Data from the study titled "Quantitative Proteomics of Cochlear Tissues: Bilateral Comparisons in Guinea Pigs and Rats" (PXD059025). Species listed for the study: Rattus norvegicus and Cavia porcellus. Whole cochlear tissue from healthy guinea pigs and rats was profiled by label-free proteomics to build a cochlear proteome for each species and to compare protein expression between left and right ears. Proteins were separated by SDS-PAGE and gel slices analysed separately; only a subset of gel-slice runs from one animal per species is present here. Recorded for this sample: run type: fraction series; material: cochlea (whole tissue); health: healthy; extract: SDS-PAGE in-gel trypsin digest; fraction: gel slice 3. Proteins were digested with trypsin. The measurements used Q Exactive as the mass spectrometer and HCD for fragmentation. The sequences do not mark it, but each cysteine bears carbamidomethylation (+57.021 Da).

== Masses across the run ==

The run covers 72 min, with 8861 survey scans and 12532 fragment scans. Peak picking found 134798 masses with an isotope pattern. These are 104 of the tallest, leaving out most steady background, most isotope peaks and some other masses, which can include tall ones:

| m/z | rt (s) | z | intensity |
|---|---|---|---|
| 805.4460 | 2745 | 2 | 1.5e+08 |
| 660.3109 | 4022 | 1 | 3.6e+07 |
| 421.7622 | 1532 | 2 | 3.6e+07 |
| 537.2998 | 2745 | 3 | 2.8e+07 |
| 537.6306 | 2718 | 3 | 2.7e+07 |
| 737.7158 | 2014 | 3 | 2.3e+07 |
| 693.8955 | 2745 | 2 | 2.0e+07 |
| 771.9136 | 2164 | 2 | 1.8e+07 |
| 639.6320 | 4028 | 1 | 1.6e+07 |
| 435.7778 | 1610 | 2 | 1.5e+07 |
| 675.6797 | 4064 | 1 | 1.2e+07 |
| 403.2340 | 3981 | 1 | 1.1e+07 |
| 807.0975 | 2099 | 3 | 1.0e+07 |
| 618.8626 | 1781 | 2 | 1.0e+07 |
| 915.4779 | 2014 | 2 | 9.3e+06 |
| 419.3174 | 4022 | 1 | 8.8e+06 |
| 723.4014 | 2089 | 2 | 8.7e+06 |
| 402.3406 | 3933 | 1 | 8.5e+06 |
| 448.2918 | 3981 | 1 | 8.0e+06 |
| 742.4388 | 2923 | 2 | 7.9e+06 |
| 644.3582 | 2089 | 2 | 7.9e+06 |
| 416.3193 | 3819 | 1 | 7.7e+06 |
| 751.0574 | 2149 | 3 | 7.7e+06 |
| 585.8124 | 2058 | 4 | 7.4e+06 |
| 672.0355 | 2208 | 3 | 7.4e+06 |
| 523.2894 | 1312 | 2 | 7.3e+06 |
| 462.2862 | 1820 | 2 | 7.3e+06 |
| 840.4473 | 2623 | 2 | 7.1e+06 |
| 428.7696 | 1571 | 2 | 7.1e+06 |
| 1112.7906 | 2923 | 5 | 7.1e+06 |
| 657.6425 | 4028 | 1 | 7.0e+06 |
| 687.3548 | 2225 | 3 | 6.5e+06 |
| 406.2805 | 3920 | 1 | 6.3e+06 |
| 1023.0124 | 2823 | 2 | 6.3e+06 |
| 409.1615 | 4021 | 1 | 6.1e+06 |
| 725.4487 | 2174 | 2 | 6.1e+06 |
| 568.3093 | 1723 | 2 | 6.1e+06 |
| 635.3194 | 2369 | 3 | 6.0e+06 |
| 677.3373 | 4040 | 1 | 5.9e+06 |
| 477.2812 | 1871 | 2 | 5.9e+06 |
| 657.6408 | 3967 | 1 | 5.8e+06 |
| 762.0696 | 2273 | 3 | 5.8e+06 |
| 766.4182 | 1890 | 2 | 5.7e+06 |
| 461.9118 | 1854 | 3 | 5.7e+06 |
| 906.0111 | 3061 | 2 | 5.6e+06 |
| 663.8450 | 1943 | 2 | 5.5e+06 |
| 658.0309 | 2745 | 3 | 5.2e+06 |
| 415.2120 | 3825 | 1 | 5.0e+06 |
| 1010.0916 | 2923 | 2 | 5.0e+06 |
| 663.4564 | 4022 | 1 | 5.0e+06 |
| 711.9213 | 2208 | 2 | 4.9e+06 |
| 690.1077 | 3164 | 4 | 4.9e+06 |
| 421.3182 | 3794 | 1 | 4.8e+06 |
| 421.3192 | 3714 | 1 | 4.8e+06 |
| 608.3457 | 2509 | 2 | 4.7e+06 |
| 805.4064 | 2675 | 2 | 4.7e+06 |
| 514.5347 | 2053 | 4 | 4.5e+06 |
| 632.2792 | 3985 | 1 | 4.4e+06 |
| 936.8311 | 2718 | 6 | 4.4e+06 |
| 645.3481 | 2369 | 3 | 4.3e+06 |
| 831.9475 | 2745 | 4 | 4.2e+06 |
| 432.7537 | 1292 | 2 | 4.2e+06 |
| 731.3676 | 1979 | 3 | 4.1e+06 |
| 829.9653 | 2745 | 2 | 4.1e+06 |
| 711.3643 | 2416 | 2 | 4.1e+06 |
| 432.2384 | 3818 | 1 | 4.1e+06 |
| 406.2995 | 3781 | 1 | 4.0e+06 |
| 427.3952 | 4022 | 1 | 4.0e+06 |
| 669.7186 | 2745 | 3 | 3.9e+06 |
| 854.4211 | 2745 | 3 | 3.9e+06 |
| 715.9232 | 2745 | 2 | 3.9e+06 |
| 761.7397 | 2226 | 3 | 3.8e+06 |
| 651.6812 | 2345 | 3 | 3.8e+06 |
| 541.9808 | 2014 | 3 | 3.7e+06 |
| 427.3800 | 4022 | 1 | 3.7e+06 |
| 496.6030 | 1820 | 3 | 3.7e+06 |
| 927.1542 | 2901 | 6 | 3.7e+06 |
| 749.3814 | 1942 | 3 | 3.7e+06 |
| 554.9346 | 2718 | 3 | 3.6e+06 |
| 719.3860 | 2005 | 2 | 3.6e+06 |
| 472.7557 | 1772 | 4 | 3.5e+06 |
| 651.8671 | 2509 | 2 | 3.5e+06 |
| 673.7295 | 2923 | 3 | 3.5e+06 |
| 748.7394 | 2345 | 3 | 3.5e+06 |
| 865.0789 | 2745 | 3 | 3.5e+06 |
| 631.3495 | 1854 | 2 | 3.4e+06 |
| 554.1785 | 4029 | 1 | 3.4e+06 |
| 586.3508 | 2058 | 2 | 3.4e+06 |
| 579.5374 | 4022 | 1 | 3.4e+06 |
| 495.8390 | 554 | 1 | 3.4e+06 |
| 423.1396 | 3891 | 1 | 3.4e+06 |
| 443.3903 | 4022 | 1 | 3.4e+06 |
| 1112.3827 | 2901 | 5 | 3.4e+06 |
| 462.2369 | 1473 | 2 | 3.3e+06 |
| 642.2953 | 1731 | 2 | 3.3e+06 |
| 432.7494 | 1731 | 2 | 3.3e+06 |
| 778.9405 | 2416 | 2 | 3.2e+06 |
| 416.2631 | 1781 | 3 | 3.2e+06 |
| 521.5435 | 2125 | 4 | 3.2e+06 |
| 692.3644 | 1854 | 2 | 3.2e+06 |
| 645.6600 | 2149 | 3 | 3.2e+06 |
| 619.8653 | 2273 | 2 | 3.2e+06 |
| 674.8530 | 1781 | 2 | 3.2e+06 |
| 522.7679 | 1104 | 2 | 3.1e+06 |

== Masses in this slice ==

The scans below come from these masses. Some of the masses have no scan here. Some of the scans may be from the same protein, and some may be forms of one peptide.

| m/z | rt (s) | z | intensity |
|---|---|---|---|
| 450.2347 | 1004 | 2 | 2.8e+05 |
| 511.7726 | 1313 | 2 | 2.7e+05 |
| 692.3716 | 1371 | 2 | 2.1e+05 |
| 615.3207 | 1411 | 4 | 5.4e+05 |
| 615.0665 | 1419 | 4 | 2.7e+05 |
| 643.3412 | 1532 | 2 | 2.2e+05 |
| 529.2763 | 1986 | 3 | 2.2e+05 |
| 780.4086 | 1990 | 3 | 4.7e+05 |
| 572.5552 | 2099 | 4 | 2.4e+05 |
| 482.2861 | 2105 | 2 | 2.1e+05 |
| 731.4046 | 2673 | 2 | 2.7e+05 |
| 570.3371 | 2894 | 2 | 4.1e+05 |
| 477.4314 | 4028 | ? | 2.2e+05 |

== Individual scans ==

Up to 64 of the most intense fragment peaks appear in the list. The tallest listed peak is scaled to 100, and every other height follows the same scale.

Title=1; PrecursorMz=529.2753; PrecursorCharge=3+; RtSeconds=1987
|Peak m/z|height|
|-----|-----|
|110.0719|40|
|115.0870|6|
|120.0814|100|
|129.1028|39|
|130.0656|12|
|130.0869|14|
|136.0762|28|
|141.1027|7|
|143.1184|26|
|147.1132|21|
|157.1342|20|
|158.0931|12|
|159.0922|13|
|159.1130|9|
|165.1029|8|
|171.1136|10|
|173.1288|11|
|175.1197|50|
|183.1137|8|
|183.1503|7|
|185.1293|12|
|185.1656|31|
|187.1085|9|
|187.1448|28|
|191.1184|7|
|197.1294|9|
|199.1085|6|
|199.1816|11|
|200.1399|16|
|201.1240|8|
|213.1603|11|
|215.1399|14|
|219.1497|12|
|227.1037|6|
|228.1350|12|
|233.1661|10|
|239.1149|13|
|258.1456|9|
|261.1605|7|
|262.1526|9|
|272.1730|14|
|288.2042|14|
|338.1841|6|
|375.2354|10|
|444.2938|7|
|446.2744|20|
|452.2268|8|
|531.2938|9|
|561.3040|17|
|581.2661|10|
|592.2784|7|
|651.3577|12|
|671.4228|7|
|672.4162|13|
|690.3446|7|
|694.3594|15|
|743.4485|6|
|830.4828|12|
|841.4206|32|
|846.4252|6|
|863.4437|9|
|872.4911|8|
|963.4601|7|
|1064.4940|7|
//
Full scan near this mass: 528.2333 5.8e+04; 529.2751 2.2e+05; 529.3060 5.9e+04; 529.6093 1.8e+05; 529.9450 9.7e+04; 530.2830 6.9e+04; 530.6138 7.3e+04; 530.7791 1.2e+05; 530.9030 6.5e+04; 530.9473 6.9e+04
Annotation: 110.0719 = Imm-H | 143.1184 = a2 | 158.0931 = y1-NH3 | 159.0922 = Imm-W | 171.1136 = b2 | 175.1197 = y1 | 262.1526 = y2 | 375.2354 = y3 | 446.2744 = y4 | 561.3040 = y5 | 592.2784 = y10-H2O^2 | 690.3446 = y6 | 963.4601 = y8
Proposed sequence: GLLTHTSWEDALSR
Estimated probability: 99%
Not ruled out: n/a
Protein: NADH-ubiquinone oxidoreductase 75 kDa subunit, mitochondrial (NDUFS1, H0V5Q8)

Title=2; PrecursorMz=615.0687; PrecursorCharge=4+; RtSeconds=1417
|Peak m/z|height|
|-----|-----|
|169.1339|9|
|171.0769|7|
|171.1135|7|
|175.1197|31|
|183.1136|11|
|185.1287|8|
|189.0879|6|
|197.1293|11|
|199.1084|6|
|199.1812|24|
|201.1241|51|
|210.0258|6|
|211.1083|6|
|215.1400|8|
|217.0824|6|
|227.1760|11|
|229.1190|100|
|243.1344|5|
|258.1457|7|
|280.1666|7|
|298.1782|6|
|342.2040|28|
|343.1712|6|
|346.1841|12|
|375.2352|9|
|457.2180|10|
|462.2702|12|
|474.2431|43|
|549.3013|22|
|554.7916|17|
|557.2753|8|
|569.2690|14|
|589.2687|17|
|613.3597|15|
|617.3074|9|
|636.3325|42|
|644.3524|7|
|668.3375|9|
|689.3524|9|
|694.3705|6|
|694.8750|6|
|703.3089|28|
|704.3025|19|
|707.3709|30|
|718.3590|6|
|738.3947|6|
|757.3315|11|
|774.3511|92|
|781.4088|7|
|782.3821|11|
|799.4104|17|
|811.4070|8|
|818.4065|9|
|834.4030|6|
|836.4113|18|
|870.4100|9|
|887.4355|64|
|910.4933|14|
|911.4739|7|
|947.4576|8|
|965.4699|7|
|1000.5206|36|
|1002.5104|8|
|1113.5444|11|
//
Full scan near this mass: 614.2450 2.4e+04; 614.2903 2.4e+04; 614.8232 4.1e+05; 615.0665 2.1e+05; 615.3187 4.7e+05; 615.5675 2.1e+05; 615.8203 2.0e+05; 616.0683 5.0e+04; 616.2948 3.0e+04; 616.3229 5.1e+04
Annotation: 175.1197 = y1 | 280.1666 = internal-TPV-H2O | 298.1782 = internal-TPV | 343.1712 = b3 | 375.2352 = y3 | 462.2702 = y4 | 549.3013 = y5 | 554.7916 = b11^2 | 569.2690 = b5 | 636.3325 = y6 | 668.3375 = b6 | 689.3524 = y7-H2O | 694.3705 = b14-H2O^2 | 694.8750 = b14-H2O^2 13C | 707.3709 = y7 | 782.3821 = b8 | 811.4070 = b16^2 | 818.4065 = y8-H2O | 836.4113 = y8
Proposed sequence: ADRPEVGGKPTPVTSEEASSSSIR
Estimated probability: 99%
Not ruled out: n/a
Protein: MICOS complex subunit MIC60 (IMMT, H0VLA9)
Looks chimeric with: VEIIANDQGNR, charge 2, m/z 614.82; its peaks: 229.1190 = b2 | 342.2040 = b3 | 346.1841 = y3 | 474.2431 = y4 | 589.2687 = y5 | 703.3089 = y6 | 774.3511 = y7 | 887.4355 = y8 | 1000.5206 = y9

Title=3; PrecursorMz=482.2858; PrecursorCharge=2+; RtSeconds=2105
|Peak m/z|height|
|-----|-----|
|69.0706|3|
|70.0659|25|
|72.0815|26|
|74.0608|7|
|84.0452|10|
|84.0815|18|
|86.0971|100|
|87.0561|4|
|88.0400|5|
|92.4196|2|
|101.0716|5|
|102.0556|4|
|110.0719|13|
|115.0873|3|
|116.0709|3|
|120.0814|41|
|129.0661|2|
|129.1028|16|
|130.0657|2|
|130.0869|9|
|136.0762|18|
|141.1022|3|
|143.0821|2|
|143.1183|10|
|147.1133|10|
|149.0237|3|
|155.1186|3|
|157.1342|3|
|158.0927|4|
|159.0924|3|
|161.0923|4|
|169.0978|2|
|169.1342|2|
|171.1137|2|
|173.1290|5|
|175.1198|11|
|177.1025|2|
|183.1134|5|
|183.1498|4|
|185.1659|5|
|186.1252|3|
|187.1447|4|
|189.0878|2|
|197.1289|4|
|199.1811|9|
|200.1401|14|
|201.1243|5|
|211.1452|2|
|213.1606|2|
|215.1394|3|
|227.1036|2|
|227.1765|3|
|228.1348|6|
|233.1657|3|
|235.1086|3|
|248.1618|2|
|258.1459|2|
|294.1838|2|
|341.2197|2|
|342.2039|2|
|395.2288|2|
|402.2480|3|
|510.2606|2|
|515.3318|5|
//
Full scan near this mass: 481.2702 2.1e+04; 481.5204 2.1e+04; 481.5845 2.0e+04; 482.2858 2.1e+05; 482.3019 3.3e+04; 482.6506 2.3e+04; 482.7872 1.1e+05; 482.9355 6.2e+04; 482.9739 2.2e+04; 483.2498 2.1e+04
Annotation: -
Proposed sequence: no peptide assigned

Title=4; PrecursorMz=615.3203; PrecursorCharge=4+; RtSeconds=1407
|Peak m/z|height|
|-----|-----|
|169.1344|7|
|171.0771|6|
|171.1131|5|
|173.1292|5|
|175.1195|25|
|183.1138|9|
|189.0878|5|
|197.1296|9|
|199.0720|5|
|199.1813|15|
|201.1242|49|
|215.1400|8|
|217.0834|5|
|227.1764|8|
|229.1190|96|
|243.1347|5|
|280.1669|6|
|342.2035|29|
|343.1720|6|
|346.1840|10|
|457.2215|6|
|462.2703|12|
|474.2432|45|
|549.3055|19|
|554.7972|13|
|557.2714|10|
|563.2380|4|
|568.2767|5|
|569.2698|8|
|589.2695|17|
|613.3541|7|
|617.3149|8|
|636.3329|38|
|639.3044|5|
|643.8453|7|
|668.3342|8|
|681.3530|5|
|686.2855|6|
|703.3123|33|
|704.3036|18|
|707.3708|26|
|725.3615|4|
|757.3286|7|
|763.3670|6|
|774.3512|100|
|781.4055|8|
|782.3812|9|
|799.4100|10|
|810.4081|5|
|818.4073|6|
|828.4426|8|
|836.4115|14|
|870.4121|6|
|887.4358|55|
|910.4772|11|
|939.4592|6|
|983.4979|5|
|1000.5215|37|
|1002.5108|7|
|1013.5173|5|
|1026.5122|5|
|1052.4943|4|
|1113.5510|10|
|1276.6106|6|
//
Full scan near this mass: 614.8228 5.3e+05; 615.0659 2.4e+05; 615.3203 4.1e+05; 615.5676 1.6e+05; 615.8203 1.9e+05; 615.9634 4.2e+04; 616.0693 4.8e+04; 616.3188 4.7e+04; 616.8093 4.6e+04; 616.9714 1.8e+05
Annotation: 175.1195 = y1 | 343.1720 = b3 | 462.2703 = y4 | 549.3055 = y5 | 554.7972 = b11^2 | 569.2698 = b5 | 636.3329 = y6 | 643.8453 = b13-H2O^2 | 668.3342 = b6 | 707.3708 = y7 | 725.3615 = b7 | 782.3812 = b8 | 818.4073 = y8-H2O | 836.4115 = y8 | 910.4772 = b9 | 1052.4943 = y10
Proposed sequence: ADRPEVGGKPTPVTSEEASSSSIR at M+1
Estimated probability: 99%
Not ruled out: n/a
Protein: MICOS complex subunit MIC60 (IMMT, H0VLA9)

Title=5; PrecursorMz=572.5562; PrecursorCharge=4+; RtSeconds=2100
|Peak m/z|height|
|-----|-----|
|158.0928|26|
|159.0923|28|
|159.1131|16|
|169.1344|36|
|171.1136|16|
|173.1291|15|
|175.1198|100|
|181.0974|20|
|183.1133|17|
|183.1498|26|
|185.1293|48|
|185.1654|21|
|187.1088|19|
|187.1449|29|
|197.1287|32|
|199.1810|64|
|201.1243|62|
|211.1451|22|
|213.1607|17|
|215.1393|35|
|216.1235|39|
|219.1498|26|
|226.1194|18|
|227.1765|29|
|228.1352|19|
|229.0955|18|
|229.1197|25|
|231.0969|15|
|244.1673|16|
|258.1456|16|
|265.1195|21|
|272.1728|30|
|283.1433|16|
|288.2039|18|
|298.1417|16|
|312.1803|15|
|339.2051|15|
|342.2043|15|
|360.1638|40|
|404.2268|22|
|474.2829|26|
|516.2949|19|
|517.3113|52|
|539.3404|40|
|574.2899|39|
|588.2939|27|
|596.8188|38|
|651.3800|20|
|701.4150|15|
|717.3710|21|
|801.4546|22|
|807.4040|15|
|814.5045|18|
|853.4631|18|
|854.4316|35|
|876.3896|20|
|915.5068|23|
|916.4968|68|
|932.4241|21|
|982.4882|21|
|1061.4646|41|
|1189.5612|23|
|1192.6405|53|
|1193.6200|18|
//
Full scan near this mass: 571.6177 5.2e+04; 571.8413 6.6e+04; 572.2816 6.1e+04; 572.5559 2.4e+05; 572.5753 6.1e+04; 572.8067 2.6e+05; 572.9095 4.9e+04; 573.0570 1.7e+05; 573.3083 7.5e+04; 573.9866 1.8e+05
Annotation: 158.0928 = y1-NH3 | 175.1198 = y1 | 185.1293 = b2 | 312.1803 = y2 | 588.2939 = y4 | 807.4040 = y13-H2O^2 | 932.4241 = y7 | 1061.4646 = y8 | 1189.5612 = y9
Proposed sequence: ALVFQPVTELKEQTDFEHR
Estimated probability: 90%
Not ruled out: n/a
Protein: ATP-dependent 6-phosphofructokinase (PFKM, H0VC58)

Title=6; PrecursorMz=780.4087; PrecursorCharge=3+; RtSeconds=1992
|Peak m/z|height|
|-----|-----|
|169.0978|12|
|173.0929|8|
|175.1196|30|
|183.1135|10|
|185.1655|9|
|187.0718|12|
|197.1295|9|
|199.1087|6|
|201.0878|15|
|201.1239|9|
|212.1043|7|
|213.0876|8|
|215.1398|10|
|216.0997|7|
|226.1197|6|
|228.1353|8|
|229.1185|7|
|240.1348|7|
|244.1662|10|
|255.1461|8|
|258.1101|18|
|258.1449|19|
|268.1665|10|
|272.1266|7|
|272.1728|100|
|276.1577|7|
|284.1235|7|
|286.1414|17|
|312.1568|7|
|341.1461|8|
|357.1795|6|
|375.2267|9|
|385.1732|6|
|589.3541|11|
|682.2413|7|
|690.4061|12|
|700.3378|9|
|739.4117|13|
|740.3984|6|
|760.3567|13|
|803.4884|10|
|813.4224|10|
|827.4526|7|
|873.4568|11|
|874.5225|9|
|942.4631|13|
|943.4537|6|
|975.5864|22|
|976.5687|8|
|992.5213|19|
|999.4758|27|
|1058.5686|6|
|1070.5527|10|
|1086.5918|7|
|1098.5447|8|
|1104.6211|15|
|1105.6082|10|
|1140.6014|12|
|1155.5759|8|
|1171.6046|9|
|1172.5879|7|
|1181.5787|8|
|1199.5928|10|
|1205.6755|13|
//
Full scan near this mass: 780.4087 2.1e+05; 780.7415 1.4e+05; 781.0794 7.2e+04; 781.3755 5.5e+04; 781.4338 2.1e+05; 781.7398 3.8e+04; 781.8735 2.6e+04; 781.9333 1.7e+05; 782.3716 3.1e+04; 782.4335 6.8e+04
Annotation: 173.0929 = a2 | 175.1196 = y1 | 201.0878 = b2 | 240.1348 = internal-GVT-H2O | 255.1461 = y2-NH3 | 258.1449 = internal-GVT | 268.1665 = internal-PAV | 272.1728 = y2 | 286.1414 = internal-EGV | 700.3378 = b6 | 760.3567 = y7 | 813.4224 = b7 | 873.4568 = y8 | 942.4631 = b8 | 999.4758 = b9 | 1070.5527 = a10 | 1098.5447 = b10 | 1140.6014 = y11 | 1171.6046 = a11 | 1181.5787 = b11-H2O | 1199.5928 = b11
Proposed sequence: AEDREVLEGVTPAVLTQSGDPR
Estimated probability: 99%
Not ruled out: n/a
Protein: Anion exchange protein (SLC4A1, H0VZP5)

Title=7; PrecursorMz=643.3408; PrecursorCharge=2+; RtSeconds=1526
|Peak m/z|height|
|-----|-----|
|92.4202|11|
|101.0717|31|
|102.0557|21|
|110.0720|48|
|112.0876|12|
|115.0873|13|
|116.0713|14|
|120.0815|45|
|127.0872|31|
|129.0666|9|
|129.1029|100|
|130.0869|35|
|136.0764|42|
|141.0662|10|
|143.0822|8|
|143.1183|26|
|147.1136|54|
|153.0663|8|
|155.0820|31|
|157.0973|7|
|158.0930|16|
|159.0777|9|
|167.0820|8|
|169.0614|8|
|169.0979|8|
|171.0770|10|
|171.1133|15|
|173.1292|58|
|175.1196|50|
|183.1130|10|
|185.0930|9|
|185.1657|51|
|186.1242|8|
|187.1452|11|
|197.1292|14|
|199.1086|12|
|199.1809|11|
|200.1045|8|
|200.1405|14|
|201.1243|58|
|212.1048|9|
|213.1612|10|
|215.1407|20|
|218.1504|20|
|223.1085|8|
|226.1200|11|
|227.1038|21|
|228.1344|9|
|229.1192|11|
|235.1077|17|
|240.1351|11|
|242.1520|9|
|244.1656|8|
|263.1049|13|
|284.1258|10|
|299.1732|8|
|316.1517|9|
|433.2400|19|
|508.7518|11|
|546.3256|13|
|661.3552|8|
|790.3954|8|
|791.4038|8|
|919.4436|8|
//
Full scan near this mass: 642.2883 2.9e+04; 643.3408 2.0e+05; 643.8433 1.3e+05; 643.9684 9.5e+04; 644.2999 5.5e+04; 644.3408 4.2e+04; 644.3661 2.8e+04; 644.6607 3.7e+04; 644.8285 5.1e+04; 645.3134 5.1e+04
Annotation: 101.0717 = Imm-Q | 102.0557 = Imm-E | 129.1029 = y1-H2O | 130.0869 = y1-NH3 | 147.1136 = y1 | 185.1657 = a2 | 200.1405 = y2-H2O | 201.1243 = y2-NH3 | 213.1612 = b2 | 218.1504 = y2 | 284.1258 = internal-GPE | 316.1517 = internal-DLS | 433.2400 = y4 | 508.7518 = y9^2 | 546.3256 = y5 | 661.3552 = y6 | 790.3954 = y7 | 919.4436 = y8
Proposed sequence: IVGPEEDLSQAK
Estimated probability: 99%
Not ruled out: n/a
Protein: procollagen-lysine 5-dioxygenase (PLOD2, A0A286XX77)

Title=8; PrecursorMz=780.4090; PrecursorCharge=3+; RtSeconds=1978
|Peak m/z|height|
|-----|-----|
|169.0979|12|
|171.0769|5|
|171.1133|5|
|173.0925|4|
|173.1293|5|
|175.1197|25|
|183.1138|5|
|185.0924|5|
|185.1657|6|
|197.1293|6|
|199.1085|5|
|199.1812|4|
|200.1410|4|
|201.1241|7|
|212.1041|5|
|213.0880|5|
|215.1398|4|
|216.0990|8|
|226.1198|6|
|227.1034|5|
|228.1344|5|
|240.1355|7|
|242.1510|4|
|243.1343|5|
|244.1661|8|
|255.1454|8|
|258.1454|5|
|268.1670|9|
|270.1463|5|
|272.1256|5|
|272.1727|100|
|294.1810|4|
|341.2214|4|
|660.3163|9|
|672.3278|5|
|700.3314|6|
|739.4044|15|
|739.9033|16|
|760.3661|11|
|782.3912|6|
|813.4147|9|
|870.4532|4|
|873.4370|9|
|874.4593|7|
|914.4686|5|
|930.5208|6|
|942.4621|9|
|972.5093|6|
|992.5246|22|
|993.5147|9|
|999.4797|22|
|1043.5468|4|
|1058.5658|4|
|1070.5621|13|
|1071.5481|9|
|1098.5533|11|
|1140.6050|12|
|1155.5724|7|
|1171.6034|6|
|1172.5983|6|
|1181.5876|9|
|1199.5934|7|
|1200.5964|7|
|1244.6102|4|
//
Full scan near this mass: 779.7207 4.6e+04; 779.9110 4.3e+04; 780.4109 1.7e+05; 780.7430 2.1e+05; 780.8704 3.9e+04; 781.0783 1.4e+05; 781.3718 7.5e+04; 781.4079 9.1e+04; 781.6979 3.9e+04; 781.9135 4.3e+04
Same precursor as scan 6 and at about the same time. Shared peaks include scan 6's b9, b10, b11, y1, y2, y7, y8 and y11.
Annotation: 169.0979 = internal-PA | 171.1133 = internal-AV | 173.0925 = a2 | 173.1293 = internal-VT-CO | 175.1197 = y1 | 183.1138 = internal-VT-H2O | 185.0924 = internal-DP-CO | 197.1293 = internal-LT-H2O | 199.1085 = internal-TP | 201.1241 = internal-VT | 213.0880 = internal-DP | 215.1398 = internal-LT | 216.0990 = internal-QS | 240.1355 = internal-GVT-H2O | 243.1343 = internal-LE | 255.1454 = y2-NH3 | 258.1454 = internal-GVT | 268.1670 = internal-PAV | 270.1463 = internal-TPA | 272.1727 = y2 | 700.3314 = b6 | 760.3661 = y7 | 813.4147 = b7 | 873.4370 = y8 | 942.4621 = b8 | 972.5093 = y9 | 999.4797 = b9 | 1043.5468 = y10 | 1098.5533 = b10 | 1140.6050 = y11 | 1171.6034 = a11 | 1172.5983 = a11 13C | 1181.5876 = b11-H2O | 1199.5934 = b11 | 1200.5964 = b11 13C
Proposed sequence: AEDREVLEGVTPAVLTQSGDPR
Estimated probability: 99%
Not ruled out: n/a
Protein: Anion exchange protein (SLC4A1, H0VZP5)

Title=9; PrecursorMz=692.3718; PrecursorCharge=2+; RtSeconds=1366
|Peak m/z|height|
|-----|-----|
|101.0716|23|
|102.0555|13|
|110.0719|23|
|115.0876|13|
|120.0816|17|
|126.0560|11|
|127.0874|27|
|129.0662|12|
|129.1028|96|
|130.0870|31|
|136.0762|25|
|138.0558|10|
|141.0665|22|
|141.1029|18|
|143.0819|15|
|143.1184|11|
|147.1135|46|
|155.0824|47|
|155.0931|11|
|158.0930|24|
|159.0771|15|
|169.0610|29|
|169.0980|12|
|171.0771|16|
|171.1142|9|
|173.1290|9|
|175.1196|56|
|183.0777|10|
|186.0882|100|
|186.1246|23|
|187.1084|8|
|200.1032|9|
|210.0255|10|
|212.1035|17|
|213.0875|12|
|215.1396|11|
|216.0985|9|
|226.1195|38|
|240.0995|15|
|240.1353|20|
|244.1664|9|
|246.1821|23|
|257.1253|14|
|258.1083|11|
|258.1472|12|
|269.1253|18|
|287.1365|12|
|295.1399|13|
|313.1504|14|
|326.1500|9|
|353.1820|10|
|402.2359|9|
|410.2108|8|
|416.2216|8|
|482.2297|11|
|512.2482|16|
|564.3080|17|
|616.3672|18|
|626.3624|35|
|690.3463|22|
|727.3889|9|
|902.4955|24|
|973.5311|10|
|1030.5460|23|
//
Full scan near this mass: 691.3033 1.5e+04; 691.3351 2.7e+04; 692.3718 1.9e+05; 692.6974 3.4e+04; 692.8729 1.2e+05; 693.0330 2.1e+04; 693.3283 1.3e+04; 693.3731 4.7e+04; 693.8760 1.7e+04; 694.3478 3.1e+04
Annotation: 101.0716 = Imm-Q | 102.0555 = Imm-E | 129.1028 = y1-H2O | 130.0870 = y1-NH3 | 147.1135 = y1 | 158.0930 = a2 | 169.0610 = b2-NH3 | 186.0882 = b2 | 216.0985 = internal-GAS | 226.1195 = internal-APG | 240.0995 = b3-NH3 | 246.1821 = y2 | 257.1253 = b3 | 269.1253 = internal-SAQ-H2O | 287.1365 = internal-SAQ | 313.1504 = internal-PGAS | 512.2482 = internal-PGASAQ | 564.3080 = y11^2 | 616.3672 = y5 | 902.4955 = y8 | 973.5311 = y9 | 1030.5460 = y10
Proposed sequence: ANAPGASAQIQEVK
Estimated probability: 99%
Not ruled out: n/a
Protein: Anion exchange protein (SLC4A1, H0VZP5)

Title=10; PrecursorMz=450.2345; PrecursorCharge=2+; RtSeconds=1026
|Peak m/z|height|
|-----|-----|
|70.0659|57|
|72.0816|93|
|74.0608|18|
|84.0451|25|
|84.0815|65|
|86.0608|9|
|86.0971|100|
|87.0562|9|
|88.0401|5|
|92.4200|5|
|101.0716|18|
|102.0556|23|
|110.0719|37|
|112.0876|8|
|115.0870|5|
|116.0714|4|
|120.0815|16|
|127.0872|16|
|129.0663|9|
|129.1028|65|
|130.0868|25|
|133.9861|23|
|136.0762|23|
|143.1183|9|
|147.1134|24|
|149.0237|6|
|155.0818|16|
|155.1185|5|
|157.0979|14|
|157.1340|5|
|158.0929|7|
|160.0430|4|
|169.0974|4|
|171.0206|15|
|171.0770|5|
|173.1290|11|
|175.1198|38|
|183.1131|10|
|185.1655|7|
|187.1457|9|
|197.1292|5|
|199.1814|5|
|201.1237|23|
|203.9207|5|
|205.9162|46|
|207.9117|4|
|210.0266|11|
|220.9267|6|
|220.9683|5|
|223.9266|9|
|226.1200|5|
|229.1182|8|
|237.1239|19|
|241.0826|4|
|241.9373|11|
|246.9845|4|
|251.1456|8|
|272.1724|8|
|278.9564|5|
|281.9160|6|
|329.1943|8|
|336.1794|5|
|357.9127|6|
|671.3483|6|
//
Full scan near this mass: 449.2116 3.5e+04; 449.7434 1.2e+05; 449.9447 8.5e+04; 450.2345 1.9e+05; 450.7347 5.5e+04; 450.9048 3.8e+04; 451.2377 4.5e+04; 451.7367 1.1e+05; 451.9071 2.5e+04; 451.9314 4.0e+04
Annotation: 70.0659 = Imm-P | 72.0816 = Imm-V | 84.0451 = Imm-E-H2O | 87.0562 = Imm-N | 102.0556 = Imm-E | 112.0876 = Imm-R-NH3 | 158.0929 = y1-NH3 | 175.1198 = y1 | 201.1237 = a2 | 229.1182 = b2 | 272.1724 = y2 | 329.1943 = y3 | 336.1794 = y6^2 | 671.3483 = y6
Proposed sequence: VEENVGPR
Estimated probability: 30%
Not ruled out: n/a
Protein: Anion exchange protein (SLC4A1, H0VZP5), if the peptide is right

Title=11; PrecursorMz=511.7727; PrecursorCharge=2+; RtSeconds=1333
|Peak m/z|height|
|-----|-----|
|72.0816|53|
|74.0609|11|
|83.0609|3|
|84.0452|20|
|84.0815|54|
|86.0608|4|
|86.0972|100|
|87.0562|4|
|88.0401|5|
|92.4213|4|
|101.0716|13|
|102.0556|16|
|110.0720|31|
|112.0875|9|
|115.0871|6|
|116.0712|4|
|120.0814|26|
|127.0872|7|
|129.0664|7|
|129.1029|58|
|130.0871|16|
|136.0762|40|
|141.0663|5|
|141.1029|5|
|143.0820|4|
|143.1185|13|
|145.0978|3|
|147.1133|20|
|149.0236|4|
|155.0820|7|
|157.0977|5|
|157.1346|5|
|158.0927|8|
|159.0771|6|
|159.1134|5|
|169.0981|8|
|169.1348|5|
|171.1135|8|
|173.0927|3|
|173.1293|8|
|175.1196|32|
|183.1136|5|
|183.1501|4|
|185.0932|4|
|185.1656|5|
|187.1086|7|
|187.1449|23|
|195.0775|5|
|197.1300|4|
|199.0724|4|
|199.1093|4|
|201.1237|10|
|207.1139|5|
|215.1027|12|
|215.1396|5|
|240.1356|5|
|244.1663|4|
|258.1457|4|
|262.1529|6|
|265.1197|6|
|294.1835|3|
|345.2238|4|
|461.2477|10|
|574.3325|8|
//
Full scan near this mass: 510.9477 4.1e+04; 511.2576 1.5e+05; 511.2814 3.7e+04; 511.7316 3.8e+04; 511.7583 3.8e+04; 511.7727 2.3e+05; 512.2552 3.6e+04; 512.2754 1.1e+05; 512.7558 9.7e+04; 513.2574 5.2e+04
Annotation: 72.0816 = Imm-V | 84.0452 = Imm-Q-NH3 | 86.0972 = Imm-L/I | 88.0401 = Imm-D | 101.0716 = Imm-Q | 112.0875 = Imm-R-NH3 | 136.0762 = Imm-Y | 158.0927 = y1-NH3 | 175.1196 = y1 | 187.1086 = a2 | 215.1027 = b2 | 258.1457 = a3 | 262.1529 = y2 | 461.2477 = y4 | 574.3325 = y5
Proposed sequence: VDAYLAQSR
Estimated probability: 98%
Not ruled out: n/a
Protein: Anion exchange protein (SLC4A1, H0VZP5)

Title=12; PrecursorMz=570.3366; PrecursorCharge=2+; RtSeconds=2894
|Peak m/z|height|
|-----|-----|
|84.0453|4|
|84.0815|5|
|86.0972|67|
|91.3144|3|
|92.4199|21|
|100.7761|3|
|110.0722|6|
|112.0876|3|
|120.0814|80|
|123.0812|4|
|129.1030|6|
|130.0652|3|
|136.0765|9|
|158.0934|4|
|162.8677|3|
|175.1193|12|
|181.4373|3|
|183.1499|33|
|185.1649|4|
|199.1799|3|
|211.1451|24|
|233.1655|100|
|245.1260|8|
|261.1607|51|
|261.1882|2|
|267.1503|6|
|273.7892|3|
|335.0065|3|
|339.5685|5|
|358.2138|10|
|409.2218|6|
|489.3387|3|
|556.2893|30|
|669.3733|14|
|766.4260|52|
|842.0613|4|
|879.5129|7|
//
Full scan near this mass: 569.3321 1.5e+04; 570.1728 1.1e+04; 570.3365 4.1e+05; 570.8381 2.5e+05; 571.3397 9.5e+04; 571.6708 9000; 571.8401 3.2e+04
Annotation: 86.0972 = Imm-L/I | 112.0876 = Imm-R-NH3 | 120.0814 = Imm-F | 158.0934 = y1-NH3 | 175.1193 = y1 | 183.1499 = internal-LP-CO | 211.1451 = internal-LP | 233.1655 = a2 | 245.1260 = y2-NH3 | 261.1607 = b2 | 358.2138 = internal-PLF | 409.2218 = y3 | 556.2893 = y4 | 669.3733 = y5 | 766.4260 = y6 | 879.5129 = y7
Proposed sequence: FLLPLFFSR
Estimated probability: 99%
Not ruled out: n/a
Protein: Anion exchange protein (SLC4A1, H0VZP5)

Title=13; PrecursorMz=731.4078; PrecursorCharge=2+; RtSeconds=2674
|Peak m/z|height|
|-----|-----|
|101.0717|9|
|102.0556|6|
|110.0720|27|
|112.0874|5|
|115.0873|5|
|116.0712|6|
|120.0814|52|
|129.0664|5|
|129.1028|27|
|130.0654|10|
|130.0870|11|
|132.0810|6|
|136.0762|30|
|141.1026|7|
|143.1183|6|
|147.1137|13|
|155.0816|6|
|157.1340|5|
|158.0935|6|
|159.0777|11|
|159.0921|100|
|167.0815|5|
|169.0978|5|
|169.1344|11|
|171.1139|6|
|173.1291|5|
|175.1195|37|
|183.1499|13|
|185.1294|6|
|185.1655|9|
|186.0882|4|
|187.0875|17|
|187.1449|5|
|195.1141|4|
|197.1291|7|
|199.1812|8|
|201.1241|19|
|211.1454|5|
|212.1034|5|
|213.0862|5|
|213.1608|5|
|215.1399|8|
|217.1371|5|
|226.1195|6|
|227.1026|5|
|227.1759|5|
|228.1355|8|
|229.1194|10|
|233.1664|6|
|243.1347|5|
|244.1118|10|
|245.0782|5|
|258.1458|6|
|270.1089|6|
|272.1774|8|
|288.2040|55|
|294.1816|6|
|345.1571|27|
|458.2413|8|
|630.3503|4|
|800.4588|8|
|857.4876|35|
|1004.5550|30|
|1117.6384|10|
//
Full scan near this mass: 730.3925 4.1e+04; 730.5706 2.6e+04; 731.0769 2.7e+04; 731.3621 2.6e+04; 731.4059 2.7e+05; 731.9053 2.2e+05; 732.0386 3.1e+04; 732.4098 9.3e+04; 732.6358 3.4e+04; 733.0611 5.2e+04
Annotation: 101.0717 = Imm-Q | 112.0874 = Imm-R-NH3 | 120.0814 = Imm-F | 143.1183 = internal-GL-CO | 158.0935 = y1-NH3 | 159.0777 = b2 | 159.0921 = Imm-W | 171.1139 = internal-GL | 175.1195 = y1 | 185.1655 = internal-LV-CO | 201.1241 = internal-DI-CO | 213.1608 = internal-LV | 228.1355 = internal-VQ | 229.1194 = internal-DI | 288.2040 = y2 | 345.1571 = b3 | 458.2413 = b4 | 800.4588 = y7 | 857.4876 = y8 | 1004.5550 = y9 | 1117.6384 = y10
Proposed sequence: TGWLFGGLVQDIR
Estimated probability: 99%
Not ruled out: n/a
Protein: Anion exchange protein (SLC4A1, H0VZP5)

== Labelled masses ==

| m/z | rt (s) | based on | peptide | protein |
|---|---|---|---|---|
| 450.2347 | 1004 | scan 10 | VEENVGPR (only a guess) | SLC4A1, if the peptide is right |
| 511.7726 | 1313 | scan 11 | VDAYLAQSR | SLC4A1 |
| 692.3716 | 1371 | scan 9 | ANAPGASAQIQEVK | SLC4A1 |
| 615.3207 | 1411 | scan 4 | ADRPEVGGKPTPVTSEEASSSSIR at M+1 | IMMT |
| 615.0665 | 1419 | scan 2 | ADRPEVGGKPTPVTSEEASSSSIR | IMMT |
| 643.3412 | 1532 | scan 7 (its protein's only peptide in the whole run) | IVGPEEDLSQAK | PLOD2 (rests on one peptide) |
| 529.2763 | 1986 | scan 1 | GLLTHTSWEDALSR | NDUFS1 |
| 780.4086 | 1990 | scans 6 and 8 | AEDREVLEGVTPAVLTQSGDPR | SLC4A1 |
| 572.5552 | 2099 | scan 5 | ALVFQPVTELKEQTDFEHR | PFKM |
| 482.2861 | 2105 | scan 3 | unknown | - |
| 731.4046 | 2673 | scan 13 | TGWLFGGLVQDIR | SLC4A1 |
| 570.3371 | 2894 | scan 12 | FLLPLFFSR | SLC4A1 |
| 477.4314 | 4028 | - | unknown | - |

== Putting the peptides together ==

- Scans 6, 8, 9, 11, 12 and 13: 5 peptides of Anion exchange protein (SLC4A1, H0VZP5). These scans cover residues 152-173, 286-294, 365-377, 734-747 and 862-870 of its 901 residues. Scan 10 may belong here too.